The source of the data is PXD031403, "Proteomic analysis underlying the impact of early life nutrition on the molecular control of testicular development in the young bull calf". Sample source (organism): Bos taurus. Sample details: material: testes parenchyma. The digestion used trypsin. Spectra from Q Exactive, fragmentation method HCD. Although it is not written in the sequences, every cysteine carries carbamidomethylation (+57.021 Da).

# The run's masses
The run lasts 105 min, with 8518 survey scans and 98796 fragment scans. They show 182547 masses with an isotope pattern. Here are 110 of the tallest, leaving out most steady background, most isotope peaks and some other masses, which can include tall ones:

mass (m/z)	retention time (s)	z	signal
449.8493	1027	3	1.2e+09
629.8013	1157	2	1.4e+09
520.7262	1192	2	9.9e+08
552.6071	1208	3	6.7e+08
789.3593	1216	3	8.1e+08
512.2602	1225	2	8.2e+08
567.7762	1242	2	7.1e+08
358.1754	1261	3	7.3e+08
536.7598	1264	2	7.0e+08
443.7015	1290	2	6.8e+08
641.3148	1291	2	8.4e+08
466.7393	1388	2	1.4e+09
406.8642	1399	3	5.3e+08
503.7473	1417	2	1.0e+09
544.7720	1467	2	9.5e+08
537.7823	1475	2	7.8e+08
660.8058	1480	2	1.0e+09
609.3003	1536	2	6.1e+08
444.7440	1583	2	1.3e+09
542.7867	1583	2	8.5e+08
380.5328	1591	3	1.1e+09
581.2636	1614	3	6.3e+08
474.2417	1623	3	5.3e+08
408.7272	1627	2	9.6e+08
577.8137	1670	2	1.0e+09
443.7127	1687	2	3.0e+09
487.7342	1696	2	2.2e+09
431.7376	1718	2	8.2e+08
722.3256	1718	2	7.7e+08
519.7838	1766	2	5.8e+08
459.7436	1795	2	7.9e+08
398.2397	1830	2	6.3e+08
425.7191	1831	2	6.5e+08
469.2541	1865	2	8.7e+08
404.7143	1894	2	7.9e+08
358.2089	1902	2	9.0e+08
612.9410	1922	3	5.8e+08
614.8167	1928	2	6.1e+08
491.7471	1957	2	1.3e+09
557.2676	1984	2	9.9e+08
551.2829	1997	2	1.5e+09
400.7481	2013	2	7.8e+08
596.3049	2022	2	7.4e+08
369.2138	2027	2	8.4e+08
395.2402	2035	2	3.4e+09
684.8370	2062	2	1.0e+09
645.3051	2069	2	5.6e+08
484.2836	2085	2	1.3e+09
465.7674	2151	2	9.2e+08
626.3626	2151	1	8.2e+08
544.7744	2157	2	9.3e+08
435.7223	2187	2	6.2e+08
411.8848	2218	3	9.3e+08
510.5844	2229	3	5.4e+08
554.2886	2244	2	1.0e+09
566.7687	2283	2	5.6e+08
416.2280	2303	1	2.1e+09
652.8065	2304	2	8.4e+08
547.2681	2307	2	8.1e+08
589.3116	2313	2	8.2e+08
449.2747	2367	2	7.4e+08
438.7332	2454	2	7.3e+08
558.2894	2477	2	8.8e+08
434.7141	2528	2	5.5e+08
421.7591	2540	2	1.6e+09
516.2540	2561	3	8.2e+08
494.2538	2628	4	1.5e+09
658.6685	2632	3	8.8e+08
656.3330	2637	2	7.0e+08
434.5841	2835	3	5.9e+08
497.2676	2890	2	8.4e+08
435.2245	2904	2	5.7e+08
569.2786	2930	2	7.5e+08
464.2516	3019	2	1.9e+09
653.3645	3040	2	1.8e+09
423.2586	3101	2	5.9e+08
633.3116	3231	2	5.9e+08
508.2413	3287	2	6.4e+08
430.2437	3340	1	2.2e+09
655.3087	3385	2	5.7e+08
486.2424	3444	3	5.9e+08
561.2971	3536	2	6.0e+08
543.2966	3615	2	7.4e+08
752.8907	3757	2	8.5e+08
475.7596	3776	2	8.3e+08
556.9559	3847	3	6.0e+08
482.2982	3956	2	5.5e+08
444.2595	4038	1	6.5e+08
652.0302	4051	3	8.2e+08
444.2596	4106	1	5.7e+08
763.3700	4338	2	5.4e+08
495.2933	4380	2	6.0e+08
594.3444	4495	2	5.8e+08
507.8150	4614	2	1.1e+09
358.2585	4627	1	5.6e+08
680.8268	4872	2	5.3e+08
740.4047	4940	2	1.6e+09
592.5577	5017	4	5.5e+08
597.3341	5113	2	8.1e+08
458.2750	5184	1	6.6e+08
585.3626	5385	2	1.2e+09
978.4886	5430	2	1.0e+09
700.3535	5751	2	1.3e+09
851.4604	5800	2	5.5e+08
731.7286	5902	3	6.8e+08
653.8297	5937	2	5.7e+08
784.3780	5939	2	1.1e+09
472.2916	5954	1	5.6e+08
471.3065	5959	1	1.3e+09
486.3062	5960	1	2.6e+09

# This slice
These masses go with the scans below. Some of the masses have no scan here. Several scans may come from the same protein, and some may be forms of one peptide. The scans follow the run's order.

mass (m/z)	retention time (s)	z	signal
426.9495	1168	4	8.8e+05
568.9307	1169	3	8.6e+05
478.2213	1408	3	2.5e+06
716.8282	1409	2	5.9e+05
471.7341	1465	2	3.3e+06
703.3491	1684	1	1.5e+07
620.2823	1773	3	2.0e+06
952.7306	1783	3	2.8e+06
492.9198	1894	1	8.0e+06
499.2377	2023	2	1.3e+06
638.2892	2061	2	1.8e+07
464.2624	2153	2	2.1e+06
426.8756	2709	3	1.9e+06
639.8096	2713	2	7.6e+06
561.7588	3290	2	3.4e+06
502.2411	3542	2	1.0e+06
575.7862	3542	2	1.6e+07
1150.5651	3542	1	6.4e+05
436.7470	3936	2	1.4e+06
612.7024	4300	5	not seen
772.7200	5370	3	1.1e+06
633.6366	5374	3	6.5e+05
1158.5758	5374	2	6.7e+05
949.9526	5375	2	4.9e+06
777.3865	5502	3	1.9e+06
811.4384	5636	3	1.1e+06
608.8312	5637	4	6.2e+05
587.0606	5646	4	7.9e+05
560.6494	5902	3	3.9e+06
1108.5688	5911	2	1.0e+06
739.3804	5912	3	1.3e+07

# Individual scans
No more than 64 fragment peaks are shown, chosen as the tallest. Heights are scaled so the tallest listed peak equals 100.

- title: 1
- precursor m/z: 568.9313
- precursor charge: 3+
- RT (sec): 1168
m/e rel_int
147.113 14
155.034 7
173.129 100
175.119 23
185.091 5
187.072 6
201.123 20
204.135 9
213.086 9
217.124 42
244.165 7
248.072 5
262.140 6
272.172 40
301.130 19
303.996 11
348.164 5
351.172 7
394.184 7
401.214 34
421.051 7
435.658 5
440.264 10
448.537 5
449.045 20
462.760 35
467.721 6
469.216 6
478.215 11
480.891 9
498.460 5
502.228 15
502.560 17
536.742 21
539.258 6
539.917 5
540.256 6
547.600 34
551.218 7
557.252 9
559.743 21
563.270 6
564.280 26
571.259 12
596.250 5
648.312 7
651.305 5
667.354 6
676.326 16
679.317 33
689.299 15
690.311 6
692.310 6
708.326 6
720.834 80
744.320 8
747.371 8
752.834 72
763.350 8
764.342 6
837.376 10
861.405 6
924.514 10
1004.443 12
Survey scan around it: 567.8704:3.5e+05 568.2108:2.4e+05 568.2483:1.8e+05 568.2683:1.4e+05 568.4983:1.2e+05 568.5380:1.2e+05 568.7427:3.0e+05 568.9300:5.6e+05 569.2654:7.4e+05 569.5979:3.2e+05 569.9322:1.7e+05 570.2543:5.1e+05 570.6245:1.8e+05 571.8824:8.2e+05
Best candidate: SIM(+15.99)GEREGQHYPER
Match probability: 99%
Peaks accounted for:
173.13 → a2+
175.12 → y1+
201.12 → b2+
351.17 → y5++
401.21 → y3+
502.23 → y12+++
502.56 → y12+++ isotope
539.92 → y13+++
540.26 → y13+++ isotope
547.60 → prec-CH4SO+++
564.28 → y4+
571.26 → b10++
679.32 → y11++
692.31 → b12-H2O++
720.83 → y12-CH4SO++
744.32 → y12-NH3++
752.83 → y12++
1004.44 → b9+

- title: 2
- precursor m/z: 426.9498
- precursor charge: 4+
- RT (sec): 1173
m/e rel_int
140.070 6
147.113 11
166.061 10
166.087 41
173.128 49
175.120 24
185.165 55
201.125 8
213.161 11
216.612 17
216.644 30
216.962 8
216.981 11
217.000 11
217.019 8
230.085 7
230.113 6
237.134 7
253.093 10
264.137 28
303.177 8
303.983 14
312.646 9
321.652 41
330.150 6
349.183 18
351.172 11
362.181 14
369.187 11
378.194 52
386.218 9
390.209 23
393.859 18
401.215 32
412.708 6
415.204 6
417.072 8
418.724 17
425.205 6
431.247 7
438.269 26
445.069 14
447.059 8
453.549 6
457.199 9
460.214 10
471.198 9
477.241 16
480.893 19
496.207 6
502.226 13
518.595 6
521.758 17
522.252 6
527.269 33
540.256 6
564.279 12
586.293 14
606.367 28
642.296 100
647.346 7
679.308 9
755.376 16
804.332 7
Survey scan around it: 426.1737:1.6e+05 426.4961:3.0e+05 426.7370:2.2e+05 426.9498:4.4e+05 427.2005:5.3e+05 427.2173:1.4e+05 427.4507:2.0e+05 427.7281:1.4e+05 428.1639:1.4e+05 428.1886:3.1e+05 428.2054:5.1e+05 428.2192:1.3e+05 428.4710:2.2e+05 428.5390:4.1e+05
The same neutral mass as scan 1, at another charge and at about the same time. Recurring here: scan 1's b2+, y1+, y3+, y4+, y5++, y11++ and y12+++.
Best candidate: SIM(+15.99)GEREGQHYPER
Match probability: 99%
Peaks accounted for:
173.13 → a2+
175.12 → y1+
201.13 → b2+
330.15 → b3-H2O+
351.17 → y5++
401.22 → y3+
415.20 → y6++
502.23 → y12+++
564.28 → y4+
586.29 → y9++
642.30 → y10-NH3++
679.31 → y11++
755.38 → b7-CH4SO+

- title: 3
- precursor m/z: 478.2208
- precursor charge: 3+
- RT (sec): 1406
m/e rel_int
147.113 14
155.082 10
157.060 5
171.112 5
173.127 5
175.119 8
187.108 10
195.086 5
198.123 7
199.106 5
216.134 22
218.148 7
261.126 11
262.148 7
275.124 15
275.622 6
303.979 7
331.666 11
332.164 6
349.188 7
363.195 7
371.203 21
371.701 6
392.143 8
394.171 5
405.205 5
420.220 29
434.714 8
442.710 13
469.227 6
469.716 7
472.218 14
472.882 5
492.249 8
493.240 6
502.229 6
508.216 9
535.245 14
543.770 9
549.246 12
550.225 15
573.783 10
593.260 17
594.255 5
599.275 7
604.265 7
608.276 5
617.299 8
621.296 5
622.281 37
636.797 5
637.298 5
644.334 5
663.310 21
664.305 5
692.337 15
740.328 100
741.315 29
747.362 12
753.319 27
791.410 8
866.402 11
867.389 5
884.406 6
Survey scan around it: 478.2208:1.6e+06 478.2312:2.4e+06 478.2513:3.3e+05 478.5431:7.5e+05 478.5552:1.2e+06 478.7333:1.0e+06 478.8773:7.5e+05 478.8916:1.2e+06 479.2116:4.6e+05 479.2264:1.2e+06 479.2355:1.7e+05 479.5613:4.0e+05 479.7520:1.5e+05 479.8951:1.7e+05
Best candidate: QAETHLMSDGTSR
Match probability: 99%
Peaks accounted for:
175.12 → y1+
262.15 → y2+
275.12 → b5-H2O++
275.62 → b5-NH3++
331.67 → b6-H2O++
332.16 → b6-NH3++
363.20 → y3+
420.22 → y4+
472.22 → prec-H2O+++
502.23 → y9++
535.25 → y5+
549.25 → b5-H2O+
550.23 → b5-NH3+
604.27 → y6-H2O+
608.28 → y11-H2O++
622.28 → y6+
663.31 → b6-NH3+
753.32 → y7+
866.40 → y8+

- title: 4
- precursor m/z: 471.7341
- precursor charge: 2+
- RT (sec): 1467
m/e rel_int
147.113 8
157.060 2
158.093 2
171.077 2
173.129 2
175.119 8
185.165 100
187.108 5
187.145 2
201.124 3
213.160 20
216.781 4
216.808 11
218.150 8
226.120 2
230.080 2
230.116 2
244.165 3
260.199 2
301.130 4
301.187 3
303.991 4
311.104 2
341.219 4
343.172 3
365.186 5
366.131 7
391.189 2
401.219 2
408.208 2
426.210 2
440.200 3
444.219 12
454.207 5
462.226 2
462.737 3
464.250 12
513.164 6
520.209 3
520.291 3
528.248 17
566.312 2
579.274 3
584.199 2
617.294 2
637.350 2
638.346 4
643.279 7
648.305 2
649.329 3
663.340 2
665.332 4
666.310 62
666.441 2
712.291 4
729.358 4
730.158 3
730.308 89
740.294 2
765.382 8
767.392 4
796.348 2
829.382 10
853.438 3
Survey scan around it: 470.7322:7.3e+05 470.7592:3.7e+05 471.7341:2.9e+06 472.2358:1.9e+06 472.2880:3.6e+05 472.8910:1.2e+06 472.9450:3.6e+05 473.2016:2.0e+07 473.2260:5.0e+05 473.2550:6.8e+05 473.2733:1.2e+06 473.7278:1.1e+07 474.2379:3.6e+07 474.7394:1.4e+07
Best candidate: LVSDYM(+15.99)AK
Match probability: 99%
Peaks accounted for:
147.11 → y1+
185.17 → a2+
187.11 → int(VS)
201.12 → y2-NH3+
213.16 → b2+
218.15 → y2+
301.19 → y3-CH4SO+
311.10 → int(YM(+15.99))
365.19 → y3+
366.13 → int(SDY)
464.25 → y4-CH4SO+
513.16 → int(SDYM(+15.99))
528.25 → y4+
579.27 → y5-CH4SO+
643.28 → y5+
666.31 → y6-CH4SO+
712.29 → y6-H2O+
730.31 → y6+
765.38 → y7-CH4SO+
796.35 → b7+
829.38 → y7+

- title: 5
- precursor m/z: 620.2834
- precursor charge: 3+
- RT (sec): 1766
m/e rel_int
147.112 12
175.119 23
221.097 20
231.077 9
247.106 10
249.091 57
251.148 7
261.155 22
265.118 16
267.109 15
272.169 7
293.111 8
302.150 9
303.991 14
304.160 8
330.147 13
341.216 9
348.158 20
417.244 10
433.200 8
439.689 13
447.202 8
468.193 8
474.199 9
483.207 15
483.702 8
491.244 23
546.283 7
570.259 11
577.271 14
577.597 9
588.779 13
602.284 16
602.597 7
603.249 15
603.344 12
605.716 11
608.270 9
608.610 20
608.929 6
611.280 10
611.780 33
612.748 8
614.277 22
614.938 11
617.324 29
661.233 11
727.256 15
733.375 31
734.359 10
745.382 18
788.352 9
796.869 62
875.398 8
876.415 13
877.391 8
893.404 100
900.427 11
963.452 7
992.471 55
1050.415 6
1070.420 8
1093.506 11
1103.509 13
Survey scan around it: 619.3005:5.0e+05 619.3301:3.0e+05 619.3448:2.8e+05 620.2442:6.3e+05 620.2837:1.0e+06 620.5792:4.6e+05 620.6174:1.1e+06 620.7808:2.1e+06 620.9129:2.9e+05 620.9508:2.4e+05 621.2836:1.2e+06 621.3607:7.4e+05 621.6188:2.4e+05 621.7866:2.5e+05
Best candidate: EHSEREQSMQAELER
Match probability: 99%
Peaks accounted for:
175.12 → y1+
267.11 → b2+
304.16 → y2+
417.24 → y3+
439.69 → b7-H2O++
483.21 → b8-H2O++
483.70 → b8-NH3++
546.28 → y4+
577.27 → y14+++
612.75 → b10-H2O++
614.28 → prec-H2O+++
617.32 → y5+
745.38 → y6+
788.35 → y13-NH3++
796.87 → y13++
876.42 → y7+
963.45 → y8+
Apparently also in the isolation window: M(+15.99)TVCLETENK, charge 2, m/z 620.78; its peaks: y1+ 147.11, b2+ 249.09, y2+ 261.16, b3+ 348.16, y4+ 491.24, y6+ 733.38, y7+ 893.40, y8+ 992.47

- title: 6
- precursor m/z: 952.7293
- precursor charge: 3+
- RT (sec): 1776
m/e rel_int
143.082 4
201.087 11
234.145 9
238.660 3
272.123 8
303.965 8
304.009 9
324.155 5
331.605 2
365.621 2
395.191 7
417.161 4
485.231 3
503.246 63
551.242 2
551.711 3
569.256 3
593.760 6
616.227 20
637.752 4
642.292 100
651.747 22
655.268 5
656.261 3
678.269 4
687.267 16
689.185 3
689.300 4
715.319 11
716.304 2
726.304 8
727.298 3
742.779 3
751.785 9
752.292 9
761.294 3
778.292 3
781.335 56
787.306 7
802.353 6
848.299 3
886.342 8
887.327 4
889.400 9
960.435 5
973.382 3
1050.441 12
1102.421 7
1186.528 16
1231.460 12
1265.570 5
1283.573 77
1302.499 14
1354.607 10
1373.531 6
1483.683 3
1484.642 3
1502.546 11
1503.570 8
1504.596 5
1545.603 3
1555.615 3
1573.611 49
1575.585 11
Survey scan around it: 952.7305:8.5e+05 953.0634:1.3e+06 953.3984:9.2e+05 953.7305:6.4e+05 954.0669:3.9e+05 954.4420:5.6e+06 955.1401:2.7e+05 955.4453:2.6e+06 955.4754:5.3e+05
Best candidate: ASEHTEACSEEAAEAPPEASSPDPGDSK
Match probability: 99%
Peaks accounted for:
143.08 → int(AA)
201.09 → int(EA)
234.15 → y2+
272.12 → int(EAA)
324.16 → int(PPE)
395.19 → int(EAPP)
417.16 → int(SEEA)
485.23 → y5-H2O+
503.25 → y5+
551.71 → b10++
569.26 → int(PPEASS)
593.76 → y12++
616.23 → b11++
642.29 → y13++
651.75 → b12++
655.27 → b6+
678.27 → b13-H2O++
687.27 → b13++
715.32 → y7+
726.30 → b7+
742.78 → b14-H2O++
751.79 → b14++
752.29 → b14++ isotope
778.29 → b15-H2O++
787.31 → b15++
802.35 → y8+
886.34 → b8+
889.40 → y9+
960.44 → y10+
973.38 → b9+
1102.42 → b10+
1186.53 → y12+
1231.46 → b11+
1265.57 → y13-H2O+
1283.57 → y13+
1302.50 → b12+
1354.61 → y14+
1373.53 → b13+
1483.68 → y15+
1502.55 → b14+
1545.60 → a15+
1555.62 → b15-H2O+
1573.61 → b15+

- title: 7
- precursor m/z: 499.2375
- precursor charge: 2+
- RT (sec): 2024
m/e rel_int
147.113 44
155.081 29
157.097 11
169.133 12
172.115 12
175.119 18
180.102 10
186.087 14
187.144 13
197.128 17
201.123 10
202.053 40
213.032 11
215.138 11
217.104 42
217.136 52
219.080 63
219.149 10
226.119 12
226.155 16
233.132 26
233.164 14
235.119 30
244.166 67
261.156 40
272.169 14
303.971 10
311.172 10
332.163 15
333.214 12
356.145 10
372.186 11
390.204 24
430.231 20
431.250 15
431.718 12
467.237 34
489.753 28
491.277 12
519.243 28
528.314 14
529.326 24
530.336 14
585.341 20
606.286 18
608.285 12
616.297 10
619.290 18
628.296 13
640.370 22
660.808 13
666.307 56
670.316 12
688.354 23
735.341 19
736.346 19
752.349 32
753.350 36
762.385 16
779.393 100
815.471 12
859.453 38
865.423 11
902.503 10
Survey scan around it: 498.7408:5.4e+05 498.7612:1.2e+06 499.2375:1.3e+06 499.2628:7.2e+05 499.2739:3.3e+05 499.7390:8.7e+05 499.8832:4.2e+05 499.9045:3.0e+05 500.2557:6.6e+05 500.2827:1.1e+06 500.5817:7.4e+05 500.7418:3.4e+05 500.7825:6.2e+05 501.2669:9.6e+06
Best candidate: AM(+15.99)LFEENK
Match probability: 99%
Peaks accounted for:
147.11 → y1+
155.08 → b2-CH4SO+
219.08 → b2+
261.16 → y2+
332.16 → b3+
372.19 → y3-H2O+
390.20 → y3+
467.24 → prec-CH4SO++
519.24 → y4+
666.31 → y5+
779.39 → y6+

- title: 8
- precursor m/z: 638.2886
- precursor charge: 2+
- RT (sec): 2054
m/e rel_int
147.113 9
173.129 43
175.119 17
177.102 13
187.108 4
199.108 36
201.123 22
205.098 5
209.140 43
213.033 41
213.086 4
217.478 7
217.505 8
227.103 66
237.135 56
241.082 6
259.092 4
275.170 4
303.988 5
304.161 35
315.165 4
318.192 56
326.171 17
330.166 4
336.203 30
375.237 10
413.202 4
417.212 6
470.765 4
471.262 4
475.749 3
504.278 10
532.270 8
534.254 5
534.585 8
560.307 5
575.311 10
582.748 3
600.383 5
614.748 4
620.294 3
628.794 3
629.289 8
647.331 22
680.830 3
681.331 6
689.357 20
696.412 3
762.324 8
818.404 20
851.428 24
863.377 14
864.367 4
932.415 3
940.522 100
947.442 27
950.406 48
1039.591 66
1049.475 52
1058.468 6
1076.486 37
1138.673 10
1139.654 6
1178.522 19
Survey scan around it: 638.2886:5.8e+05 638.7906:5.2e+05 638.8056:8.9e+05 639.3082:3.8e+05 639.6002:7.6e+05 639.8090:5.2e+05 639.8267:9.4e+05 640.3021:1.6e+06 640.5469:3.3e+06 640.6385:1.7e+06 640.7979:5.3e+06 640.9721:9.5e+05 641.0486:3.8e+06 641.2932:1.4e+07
Best candidate: PEVSTDDLDER
Match probability: 99%
Peaks accounted for:
175.12 → y1+
199.11 → a2+
227.10 → b2+
304.16 → y2+
326.17 → b3+
413.20 → b4+
532.27 → y4+
762.32 → y6+
863.38 → y7+
950.41 → y8+
1049.48 → y9+
1178.52 → y10+
Apparently also in the isolation window: SLEEENAESLR, charge 2, m/z 638.80; its peaks: b2+ 201.12, b3+ 330.17, y3+ 375.24, y4+ 504.28, y5+ 575.31, y6+ 689.36, y7+ 818.40, y8+ 947.44, y9+ 1076.49

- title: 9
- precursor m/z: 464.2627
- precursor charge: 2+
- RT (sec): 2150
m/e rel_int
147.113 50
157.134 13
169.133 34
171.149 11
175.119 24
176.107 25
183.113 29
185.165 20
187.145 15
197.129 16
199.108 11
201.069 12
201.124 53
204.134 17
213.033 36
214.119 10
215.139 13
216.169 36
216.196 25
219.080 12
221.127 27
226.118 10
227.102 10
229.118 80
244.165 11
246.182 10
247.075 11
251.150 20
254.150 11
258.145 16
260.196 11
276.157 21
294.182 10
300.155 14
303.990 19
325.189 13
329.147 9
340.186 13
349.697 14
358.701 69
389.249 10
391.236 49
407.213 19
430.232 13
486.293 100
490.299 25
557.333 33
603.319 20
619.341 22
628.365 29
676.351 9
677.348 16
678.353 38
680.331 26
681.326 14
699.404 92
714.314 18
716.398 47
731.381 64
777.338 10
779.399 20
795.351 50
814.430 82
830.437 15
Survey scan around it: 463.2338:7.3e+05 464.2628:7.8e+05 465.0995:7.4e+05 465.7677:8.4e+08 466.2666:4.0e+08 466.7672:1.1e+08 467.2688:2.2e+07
Best candidate: IDAAAPLEK
Match probability: 99%
Peaks accounted for:
147.11 → y1+
201.12 → a2+
214.12 → int(AAA)
229.12 → b2+
258.15 → y2-H2O+
276.16 → y2+
300.16 → b3+
329.15 → int(DAAA)
340.19 → int(PLE)
486.29 → y4+
557.33 → y5+
628.37 → y6+
699.40 → y7+
814.43 → y8+

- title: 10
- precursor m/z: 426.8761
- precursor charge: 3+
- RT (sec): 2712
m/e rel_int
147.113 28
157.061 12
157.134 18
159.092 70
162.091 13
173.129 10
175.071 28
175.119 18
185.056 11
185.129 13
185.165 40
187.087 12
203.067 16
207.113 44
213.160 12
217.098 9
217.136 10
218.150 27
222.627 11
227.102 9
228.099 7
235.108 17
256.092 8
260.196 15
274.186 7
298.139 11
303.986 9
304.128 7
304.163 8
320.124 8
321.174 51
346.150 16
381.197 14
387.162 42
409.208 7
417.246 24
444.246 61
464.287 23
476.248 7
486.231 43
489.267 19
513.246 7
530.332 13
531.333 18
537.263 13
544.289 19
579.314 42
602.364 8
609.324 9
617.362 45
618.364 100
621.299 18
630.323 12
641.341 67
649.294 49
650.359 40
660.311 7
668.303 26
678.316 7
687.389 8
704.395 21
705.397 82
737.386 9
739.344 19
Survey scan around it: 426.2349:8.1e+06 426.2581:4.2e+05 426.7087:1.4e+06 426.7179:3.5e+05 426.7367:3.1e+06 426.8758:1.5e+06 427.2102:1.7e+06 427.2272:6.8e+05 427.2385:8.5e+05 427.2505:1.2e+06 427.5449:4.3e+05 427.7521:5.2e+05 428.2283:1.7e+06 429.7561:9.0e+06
Best candidate: RDDVYWPEAK
Match probability: 99%
Peaks accounted for:
147.11 → y1+
159.09 → immonium W
218.15 → y2+
222.63 → y4++
235.11 → b4-NH3++
298.14 → int(PEA)
387.16 → b3+
444.25 → y4+
486.23 → b4+
621.30 → a5+
630.32 → y5+
649.29 → b5+
Apparently also in the isolation window: IAMGAFDK, charge 2, m/z 426.72; its peaks: b2+ 185.13, y3+ 409.21, y5+ 537.26, y6+ 668.30, y7+ 739.34

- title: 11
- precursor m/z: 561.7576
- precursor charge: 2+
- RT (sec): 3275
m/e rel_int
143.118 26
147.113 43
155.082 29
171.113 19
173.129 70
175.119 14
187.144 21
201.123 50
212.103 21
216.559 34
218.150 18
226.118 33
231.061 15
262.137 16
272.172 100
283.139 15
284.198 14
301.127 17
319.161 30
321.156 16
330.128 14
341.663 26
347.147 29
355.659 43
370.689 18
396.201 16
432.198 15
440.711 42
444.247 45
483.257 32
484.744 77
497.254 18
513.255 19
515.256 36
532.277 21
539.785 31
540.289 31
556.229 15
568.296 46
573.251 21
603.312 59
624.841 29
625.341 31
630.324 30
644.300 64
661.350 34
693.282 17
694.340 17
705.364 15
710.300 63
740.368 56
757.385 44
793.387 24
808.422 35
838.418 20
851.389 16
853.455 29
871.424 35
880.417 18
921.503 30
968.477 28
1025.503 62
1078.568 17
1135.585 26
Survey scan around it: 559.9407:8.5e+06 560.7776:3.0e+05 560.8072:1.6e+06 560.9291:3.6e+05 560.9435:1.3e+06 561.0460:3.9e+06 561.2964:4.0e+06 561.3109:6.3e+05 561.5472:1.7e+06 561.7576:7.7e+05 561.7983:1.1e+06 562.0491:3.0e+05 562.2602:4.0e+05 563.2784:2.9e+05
Relative to scan 10, the neutral mass is about 156.11 Da lighter. Shared peaks include scan 10's y1+, y2+, y4+ and y5+. Shifted by that mass: scan 10's b3+ to 231.06 (b2+ here), b4+ to 330.13 (b3+ here).
Best candidate: DDVYWPEAK
Match probability: 90%
Peaks accounted for:
147.11 → y1+
201.12 → y2-NH3+
218.15 → y2+
231.06 → b2+
330.13 → b3+
444.25 → y4+
630.32 → y5+
793.39 → y6+

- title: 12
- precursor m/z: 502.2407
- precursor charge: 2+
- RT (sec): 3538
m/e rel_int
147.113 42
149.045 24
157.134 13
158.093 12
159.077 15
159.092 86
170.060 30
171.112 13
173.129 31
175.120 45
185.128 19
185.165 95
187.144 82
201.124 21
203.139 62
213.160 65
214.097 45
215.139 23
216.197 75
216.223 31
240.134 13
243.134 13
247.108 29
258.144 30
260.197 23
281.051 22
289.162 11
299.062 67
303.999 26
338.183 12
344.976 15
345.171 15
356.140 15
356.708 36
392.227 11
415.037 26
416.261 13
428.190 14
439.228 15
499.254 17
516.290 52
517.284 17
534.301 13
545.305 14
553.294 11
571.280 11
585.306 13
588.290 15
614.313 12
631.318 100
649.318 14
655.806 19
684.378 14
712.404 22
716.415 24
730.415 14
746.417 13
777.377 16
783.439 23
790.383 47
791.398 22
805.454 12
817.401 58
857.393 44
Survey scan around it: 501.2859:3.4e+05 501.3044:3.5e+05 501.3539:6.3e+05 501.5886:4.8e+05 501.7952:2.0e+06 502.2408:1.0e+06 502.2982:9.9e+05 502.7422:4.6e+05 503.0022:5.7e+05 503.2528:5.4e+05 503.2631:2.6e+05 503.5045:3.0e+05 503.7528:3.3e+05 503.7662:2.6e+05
Best candidate: WWDNLNR
Match probability: 99%
Peaks accounted for:
158.09 → y1-NH3+
159.09 → immonium W
175.12 → y1+
289.16 → y2+
345.17 → a2+
516.29 → y4+
631.32 → y5+
817.40 → y6+

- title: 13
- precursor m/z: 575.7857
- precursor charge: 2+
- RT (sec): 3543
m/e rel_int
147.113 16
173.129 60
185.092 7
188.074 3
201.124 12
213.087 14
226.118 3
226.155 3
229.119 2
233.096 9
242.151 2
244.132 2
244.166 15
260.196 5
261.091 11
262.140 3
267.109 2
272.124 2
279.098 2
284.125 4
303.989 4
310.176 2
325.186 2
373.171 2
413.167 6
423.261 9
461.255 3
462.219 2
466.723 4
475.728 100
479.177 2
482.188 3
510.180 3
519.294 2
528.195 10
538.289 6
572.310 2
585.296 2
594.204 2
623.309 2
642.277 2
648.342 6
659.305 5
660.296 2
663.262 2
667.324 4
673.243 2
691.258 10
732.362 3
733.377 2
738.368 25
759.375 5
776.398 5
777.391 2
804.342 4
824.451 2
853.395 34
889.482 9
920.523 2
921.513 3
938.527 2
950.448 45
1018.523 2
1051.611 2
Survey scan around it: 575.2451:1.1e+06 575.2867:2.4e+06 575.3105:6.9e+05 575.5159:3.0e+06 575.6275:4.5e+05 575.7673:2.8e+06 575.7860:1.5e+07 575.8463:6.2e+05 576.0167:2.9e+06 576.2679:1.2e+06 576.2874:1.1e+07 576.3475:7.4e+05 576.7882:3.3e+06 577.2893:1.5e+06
Best candidate: SLPDAEDYIK
Match probability: 99%
Peaks accounted for:
147.11 → y1+
173.13 → a2+
185.09 → int(PD-CO)
201.12 → b2+
213.09 → int(PD)
260.20 → y2+
279.10 → int(DY)
284.13 → int(PDA)
413.17 → int(PDAE)
423.26 → y3+
466.72 → y8-H2O++
475.73 → y8++
479.18 → int(AEDY)
528.20 → int(PDAED)
538.29 → y4+
667.32 → y5+
691.26 → int(PDAEDY)
738.37 → y6+
853.40 → y7+
950.45 → y8+

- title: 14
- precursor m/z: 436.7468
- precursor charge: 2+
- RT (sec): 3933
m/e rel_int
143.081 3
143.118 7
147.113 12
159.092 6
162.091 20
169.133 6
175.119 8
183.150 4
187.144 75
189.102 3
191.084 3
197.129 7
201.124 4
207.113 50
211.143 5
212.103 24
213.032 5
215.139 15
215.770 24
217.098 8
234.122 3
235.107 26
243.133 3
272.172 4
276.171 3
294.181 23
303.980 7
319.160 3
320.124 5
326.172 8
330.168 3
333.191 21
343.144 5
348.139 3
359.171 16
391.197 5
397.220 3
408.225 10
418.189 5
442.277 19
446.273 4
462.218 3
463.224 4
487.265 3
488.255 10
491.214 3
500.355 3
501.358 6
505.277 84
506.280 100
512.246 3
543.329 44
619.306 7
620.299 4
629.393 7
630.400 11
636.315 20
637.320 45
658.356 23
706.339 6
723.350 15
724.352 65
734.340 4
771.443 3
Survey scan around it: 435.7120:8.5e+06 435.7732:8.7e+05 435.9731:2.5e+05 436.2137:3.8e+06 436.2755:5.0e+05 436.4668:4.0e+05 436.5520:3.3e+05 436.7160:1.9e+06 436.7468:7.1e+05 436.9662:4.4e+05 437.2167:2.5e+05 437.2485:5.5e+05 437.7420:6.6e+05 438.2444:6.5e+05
Best candidate: TLDPLWK
Match probability: 99%
Peaks accounted for:
147.11 → y1+
159.09 → immonium W
187.14 → a2+
197.13 → b2-H2O+
215.14 → b2+
272.17 → y4++
326.17 → int(LDP)
330.17 → b3+
333.19 → y2+
446.27 → y3+
543.33 → y4+
658.36 → y5+
771.44 → y6+

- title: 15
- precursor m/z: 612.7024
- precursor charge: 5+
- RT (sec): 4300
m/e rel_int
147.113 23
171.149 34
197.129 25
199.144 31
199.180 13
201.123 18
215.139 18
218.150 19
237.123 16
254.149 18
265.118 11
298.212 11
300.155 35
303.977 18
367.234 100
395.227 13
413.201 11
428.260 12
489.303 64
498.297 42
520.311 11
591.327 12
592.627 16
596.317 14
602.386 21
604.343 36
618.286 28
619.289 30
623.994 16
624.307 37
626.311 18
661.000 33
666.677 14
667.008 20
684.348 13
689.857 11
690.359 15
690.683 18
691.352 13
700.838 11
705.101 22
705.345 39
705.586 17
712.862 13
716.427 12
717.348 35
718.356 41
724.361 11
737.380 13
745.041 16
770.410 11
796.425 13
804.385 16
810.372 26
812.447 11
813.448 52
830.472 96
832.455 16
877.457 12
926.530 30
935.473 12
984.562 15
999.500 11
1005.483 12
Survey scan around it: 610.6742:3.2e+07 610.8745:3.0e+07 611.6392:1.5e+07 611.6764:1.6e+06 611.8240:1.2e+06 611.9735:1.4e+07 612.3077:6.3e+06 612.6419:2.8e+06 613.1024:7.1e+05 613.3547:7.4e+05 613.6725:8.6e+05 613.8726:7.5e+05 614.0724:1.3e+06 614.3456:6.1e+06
Best candidate: ELGDREQYAQAELERQEHEELLFAR
Match probability: 60%
Peaks accounted for:
215.14 → a2+
300.16 → b3+
623.99 → y15+++
666.68 → y16+++
667.01 → y16+++ isotope
690.36 → y17+++
810.37 → b7-H2O+
935.47 → y15++
999.50 → y16++

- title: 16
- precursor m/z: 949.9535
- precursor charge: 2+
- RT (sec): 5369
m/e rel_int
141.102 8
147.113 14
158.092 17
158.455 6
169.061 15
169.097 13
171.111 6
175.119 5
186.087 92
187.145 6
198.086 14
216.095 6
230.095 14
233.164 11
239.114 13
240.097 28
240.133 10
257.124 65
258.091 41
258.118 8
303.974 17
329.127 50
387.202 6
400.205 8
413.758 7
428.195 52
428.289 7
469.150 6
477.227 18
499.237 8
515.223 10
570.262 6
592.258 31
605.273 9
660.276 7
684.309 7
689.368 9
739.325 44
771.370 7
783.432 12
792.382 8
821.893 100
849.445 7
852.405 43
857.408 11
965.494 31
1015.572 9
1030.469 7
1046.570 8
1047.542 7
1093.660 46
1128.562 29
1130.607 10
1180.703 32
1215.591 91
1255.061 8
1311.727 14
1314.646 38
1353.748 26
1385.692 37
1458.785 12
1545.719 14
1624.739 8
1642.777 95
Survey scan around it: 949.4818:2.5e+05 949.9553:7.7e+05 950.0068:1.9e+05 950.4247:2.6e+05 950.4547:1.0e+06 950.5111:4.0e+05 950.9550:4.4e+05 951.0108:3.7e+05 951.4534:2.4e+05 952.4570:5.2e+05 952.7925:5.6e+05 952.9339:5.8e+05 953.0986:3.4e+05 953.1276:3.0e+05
Best candidate: NAAPCAVSYLLFDQSDK
Match probability: 99%
Peaks accounted for:
141.10 → int(AP-CO)
147.11 → y1+
158.09 → a2+
169.06 → b2-NH3+
169.10 → int(AP)
171.11 → int(AV)
186.09 → b2+
230.10 → int(PC-CO)
239.11 → b3-H2O+
240.10 → b3-NH3+
240.13 → int(AAP)
257.12 → b3+
258.09 → int(PC)
329.13 → int(APC)
428.20 → int(PCAV)
477.23 → y4+
592.26 → y5+
684.31 → b7+
739.33 → y6+
821.89 → y14++
852.41 → y7+
857.41 → y15++
965.49 → y8+
1030.47 → b10-NH3+
1128.56 → y9+
1215.59 → y10+
1314.65 → y11+
1385.69 → y12+
1545.72 → y13+
1642.78 → y14+

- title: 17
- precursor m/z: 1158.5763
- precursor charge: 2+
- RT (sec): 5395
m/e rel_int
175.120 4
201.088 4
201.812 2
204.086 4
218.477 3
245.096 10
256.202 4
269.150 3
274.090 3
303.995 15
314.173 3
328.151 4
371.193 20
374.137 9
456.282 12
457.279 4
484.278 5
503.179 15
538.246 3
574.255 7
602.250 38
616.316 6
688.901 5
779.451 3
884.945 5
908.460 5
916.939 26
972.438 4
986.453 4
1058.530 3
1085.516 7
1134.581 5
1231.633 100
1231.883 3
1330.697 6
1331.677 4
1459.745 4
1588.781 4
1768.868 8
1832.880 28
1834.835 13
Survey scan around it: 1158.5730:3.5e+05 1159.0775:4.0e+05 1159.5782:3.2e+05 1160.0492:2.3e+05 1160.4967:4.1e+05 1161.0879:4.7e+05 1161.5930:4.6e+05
Best candidate: AELGIPM(+15.99)EEVPPEEINYLTR
Match probability: 99%
Peaks accounted for:
175.12 → y1+
201.09 → b2+
245.10 → int(PM(+15.99))
314.17 → b3+
371.19 → b4+
374.14 → int(PM(+15.99)E)
456.28 → a5+
484.28 → b5+
503.18 → int(PM(+15.99)EE)
602.25 → int(PM(+15.99)EEV)
616.32 → y10++
779.45 → y6+
884.95 → y15-CH4SO++
916.94 → y15++
986.45 → b9+
1058.53 → y18++
1085.52 → b10+
1134.58 → y9+
1231.63 → y10+
1330.70 → y11+
1459.75 → y12+
1588.78 → y13+
1768.87 → y15-CH4SO+
1832.88 → y15+

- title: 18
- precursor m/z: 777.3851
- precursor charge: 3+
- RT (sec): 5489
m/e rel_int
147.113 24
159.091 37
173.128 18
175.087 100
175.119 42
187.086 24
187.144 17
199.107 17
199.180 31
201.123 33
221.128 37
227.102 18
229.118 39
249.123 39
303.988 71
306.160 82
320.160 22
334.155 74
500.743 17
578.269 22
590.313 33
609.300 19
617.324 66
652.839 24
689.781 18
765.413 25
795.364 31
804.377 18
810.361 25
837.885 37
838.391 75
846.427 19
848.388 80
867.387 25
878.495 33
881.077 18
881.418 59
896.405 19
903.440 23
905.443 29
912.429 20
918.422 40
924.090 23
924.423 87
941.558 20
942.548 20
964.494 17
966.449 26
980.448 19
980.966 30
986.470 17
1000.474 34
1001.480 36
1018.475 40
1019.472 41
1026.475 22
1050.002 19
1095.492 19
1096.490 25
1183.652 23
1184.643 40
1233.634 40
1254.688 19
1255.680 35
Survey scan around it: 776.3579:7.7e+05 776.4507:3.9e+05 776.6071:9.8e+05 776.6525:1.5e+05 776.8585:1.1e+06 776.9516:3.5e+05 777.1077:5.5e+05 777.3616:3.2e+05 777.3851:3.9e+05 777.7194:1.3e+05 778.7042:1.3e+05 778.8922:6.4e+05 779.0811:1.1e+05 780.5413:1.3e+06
Best candidate: unassigned

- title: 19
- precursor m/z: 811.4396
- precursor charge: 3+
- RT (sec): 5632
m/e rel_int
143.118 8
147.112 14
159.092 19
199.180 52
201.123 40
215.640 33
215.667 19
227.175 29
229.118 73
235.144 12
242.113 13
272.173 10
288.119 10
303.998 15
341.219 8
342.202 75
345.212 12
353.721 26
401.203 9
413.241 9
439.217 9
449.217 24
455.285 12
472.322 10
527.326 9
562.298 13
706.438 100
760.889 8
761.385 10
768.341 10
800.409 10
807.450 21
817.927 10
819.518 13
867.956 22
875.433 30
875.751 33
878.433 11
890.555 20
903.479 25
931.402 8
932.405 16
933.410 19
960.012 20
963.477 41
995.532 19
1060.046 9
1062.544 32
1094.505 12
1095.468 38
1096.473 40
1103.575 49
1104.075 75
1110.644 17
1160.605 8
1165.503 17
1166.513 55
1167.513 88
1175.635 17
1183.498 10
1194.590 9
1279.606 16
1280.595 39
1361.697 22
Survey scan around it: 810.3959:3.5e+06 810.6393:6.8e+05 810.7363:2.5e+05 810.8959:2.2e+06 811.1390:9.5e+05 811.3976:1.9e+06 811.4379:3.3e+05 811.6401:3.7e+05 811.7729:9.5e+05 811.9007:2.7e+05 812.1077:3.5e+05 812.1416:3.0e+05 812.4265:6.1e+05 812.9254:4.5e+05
Best candidate: ILSEALATLATEHHELEQSLVK
Match probability: 90%
Peaks accounted for:
147.11 → y1+
199.18 → a2+
227.18 → b2+
760.89 → y13++
761.39 → y13++ isotope
867.96 → y15++
903.48 → y16++
960.01 → y17++
995.53 → y18++
1060.05 → y19++
1103.58 → y20++
1104.08 → y20++ isotope
Apparently also in the isolation window: DLLIAYYDVDYEK, charge 2, m/z 810.40; its peaks: b2+ 229.12, b3+ 342.20, y3+ 439.22, b4+ 455.29, y6+ 768.34, y7+ 931.40, y9+ 1165.50

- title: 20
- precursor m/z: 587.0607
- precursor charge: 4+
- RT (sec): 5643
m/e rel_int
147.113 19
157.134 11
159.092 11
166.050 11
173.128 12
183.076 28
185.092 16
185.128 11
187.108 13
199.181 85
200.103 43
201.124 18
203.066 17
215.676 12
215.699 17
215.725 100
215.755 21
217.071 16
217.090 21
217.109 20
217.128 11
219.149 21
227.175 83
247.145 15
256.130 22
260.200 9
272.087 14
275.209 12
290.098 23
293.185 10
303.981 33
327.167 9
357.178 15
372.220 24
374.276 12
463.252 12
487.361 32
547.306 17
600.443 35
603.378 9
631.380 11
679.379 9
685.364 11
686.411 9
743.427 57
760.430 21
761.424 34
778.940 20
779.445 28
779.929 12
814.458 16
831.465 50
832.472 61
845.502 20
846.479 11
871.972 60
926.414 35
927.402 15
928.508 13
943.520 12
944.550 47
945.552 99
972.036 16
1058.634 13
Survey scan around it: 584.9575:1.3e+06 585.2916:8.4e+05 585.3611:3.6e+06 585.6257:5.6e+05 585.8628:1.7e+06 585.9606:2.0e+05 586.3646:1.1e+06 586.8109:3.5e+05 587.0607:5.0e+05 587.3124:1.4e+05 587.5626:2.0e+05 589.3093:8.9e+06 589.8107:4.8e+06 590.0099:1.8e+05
Best candidate: AQSDSIWGEHEIDYILLVKK as its M+1 isotope
Match probability: 99%
Peaks accounted for:
147.11 → y1+
159.09 → immonium W
183.08 → b2-NH3+
200.10 → b2+
275.21 → y2+
374.28 → y3+
487.36 → y4+
600.44 → y5+
778.94 → y13++
779.45 → y13++ isotope
871.97 → y14++
928.51 → y15++
972.04 → y16++

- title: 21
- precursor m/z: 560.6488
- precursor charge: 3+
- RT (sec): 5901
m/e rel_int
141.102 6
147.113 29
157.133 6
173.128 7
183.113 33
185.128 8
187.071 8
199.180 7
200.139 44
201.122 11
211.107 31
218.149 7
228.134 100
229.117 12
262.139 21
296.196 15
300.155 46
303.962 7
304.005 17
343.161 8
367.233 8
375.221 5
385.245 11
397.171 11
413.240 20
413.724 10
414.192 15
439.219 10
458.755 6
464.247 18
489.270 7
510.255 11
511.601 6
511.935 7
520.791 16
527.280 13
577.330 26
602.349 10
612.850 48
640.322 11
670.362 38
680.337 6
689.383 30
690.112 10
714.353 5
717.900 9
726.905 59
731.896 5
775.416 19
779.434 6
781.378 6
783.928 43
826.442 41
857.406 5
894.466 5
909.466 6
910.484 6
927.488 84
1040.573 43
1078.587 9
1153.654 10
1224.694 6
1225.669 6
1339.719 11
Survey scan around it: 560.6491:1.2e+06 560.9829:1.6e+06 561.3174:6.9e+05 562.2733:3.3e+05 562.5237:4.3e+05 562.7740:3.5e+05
Best candidate: INLDALITHSLNLDK
Match probability: 99%
Peaks accounted for:
147.11 → y1+
157.13 → int(AL-CO)
173.13 → int(SL-CO)
183.11 → int(SL-H2O)
185.13 → int(AL)
187.07 → int(DA)
200.14 → a2+
201.12 → int(SL)
211.11 → b2-NH3+
228.13 → b2+
229.12 → int(LD)
262.14 → y2+
300.16 → int(LDA)
343.16 → int(NLD)
375.22 → y3+
413.24 → int(LDAL)
413.72 → y7++
439.22 → b4-NH3+
464.25 → y8++
489.27 → y4+
510.26 → b5-NH3+
520.79 → y9++
527.28 → b5+
577.33 → y10++
602.35 → y5+
612.85 → y11++
670.36 → y12++
689.38 → y6+
717.90 → y13-H2O++
726.91 → y13++
775.42 → y14-NH3++
783.93 → y14++
826.44 → y7+
927.49 → y8+
1040.57 → y9+
1078.59 → b10+
1153.65 → y10+
1224.69 → y11+
1339.72 → y12+

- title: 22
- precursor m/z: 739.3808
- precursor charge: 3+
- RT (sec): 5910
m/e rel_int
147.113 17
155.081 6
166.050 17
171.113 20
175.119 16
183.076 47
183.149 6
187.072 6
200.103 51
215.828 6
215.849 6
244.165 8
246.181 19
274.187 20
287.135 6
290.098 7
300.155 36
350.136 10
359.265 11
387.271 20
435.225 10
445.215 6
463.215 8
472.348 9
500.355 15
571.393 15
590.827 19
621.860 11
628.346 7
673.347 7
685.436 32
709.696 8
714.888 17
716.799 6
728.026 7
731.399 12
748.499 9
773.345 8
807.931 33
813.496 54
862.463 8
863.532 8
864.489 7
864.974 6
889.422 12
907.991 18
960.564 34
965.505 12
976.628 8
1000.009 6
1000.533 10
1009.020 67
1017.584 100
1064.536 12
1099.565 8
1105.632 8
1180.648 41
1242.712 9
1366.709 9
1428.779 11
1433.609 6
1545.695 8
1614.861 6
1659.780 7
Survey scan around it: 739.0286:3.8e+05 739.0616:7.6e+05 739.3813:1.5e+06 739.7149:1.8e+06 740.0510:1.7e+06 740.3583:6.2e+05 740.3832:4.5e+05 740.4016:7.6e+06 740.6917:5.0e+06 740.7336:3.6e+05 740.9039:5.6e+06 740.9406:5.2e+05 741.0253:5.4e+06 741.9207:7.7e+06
Best candidate: AQSDSIWGEHEIDYILLVK
Match probability: 99%
Peaks accounted for:
147.11 → y1+
183.08 → b2-NH3+
200.10 → b2+
246.18 → y2+
287.14 → b3+
290.10 → int(SDS)
359.27 → y3+
472.35 → y4+
621.86 → y10++
714.89 → y12++
748.50 → y6+
807.93 → y13++
863.53 → y7+
907.99 → y15++
965.51 → y16++
1000.01 → y17-H2O++
1009.02 → y17++
1064.54 → y18-NH3++
1242.71 → y10+
1428.78 → y12+
1614.86 → y13+

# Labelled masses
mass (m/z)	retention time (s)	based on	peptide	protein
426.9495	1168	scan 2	SIM(+15.99)GEREGQHYPER	SAFB
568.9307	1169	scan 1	SIM(+15.99)GEREGQHYPER	SAFB
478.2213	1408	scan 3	QAETHLMSDGTSR	ADH6
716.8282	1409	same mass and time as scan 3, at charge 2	QAETHLMSDGTSR	ADH6
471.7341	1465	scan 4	LVSDYM(+15.99)AK	ADH6
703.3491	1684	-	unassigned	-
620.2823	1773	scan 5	EHSEREQSMQAELER	SAFB
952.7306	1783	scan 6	ASEHTEACSEEAAEAPPEASSPDPGDSK	SAFB
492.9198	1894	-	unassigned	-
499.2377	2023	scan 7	AM(+15.99)LFEENK	CDC42BPB
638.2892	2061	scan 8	PEVSTDDLDER	IDI1
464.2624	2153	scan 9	IDAAAPLEK	ADH6
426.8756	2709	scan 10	RDDVYWPEAK	SAFB
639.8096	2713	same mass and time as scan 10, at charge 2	RDDVYWPEAK	SAFB
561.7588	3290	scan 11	DDVYWPEAK	SAFB
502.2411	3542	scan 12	WWDNLNR	IDI1
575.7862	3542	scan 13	SLPDAEDYIK	CRTAP
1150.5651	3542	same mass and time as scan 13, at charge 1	SLPDAEDYIK	CRTAP
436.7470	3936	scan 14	TLDPLWK	CDC42BPB
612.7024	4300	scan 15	ELGDREQYAQAELERQEHEELLFAR (uncertain)	a variant or close relative of SAFB, if the peptide is right
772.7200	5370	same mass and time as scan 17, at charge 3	AELGIPM(+15.99)EEVPPEEINYLTR	IDI1
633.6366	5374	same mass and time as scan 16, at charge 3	NAAPCAVSYLLFDQSDK	CRTAP
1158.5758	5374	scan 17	AELGIPM(+15.99)EEVPPEEINYLTR	IDI1
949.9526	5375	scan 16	NAAPCAVSYLLFDQSDK	CRTAP
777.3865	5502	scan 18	unassigned	-
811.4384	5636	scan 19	ILSEALATLATEHHELEQSLVK	OSBPL1A
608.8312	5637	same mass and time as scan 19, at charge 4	ILSEALATLATEHHELEQSLVK	OSBPL1A
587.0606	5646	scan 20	AQSDSIWGEHEIDYILLVKK as its M+1 isotope	IDI1
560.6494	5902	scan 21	INLDALITHSLNLDK	ADH6
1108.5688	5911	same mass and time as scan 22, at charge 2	AQSDSIWGEHEIDYILLVK	IDI1
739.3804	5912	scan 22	AQSDSIWGEHEIDYILLVK	IDI1

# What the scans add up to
- Scans 1, 2, 5, 6, 10 and 11: 5 peptides of Scaffold attachment factor B (SAFB, A0AAF6DM79). These scans cover residues 382-409, 682-696, 776-785 and 827-840 of its 961 residues. Scan 15 may belong here too.
- Scans 3, 4, 9 and 21: 4 peptides of Alcohol dehydrogenase 6 (class V) (ADH6, A0ABI0P400). These scans cover residues 119-131, 162-170, 332-339 and 341-355 of its 427 residues.
- Scans 7 and 14: 2 peptides of Serine/threonine-protein kinase MRCK beta (CDC42BPB, E1BP72). These scans cover residues 767-774 and 858-864 of its 1712 residues.
- Scans 8, 12, 17, 20 and 22: 5 peptides of Isopentenyl-diphosphate Delta-isomerase 1 (IDI1, Q1LZ95). These scans cover residues 2-12, 114-133, 138-157 and 208-214 of its 227 residues.
- Scans 13 and 16: 2 peptides of Cartilage-associated protein (CRTAP, E1BJ75). These scans cover residues 190-199 and 313-329 of its 401 residues.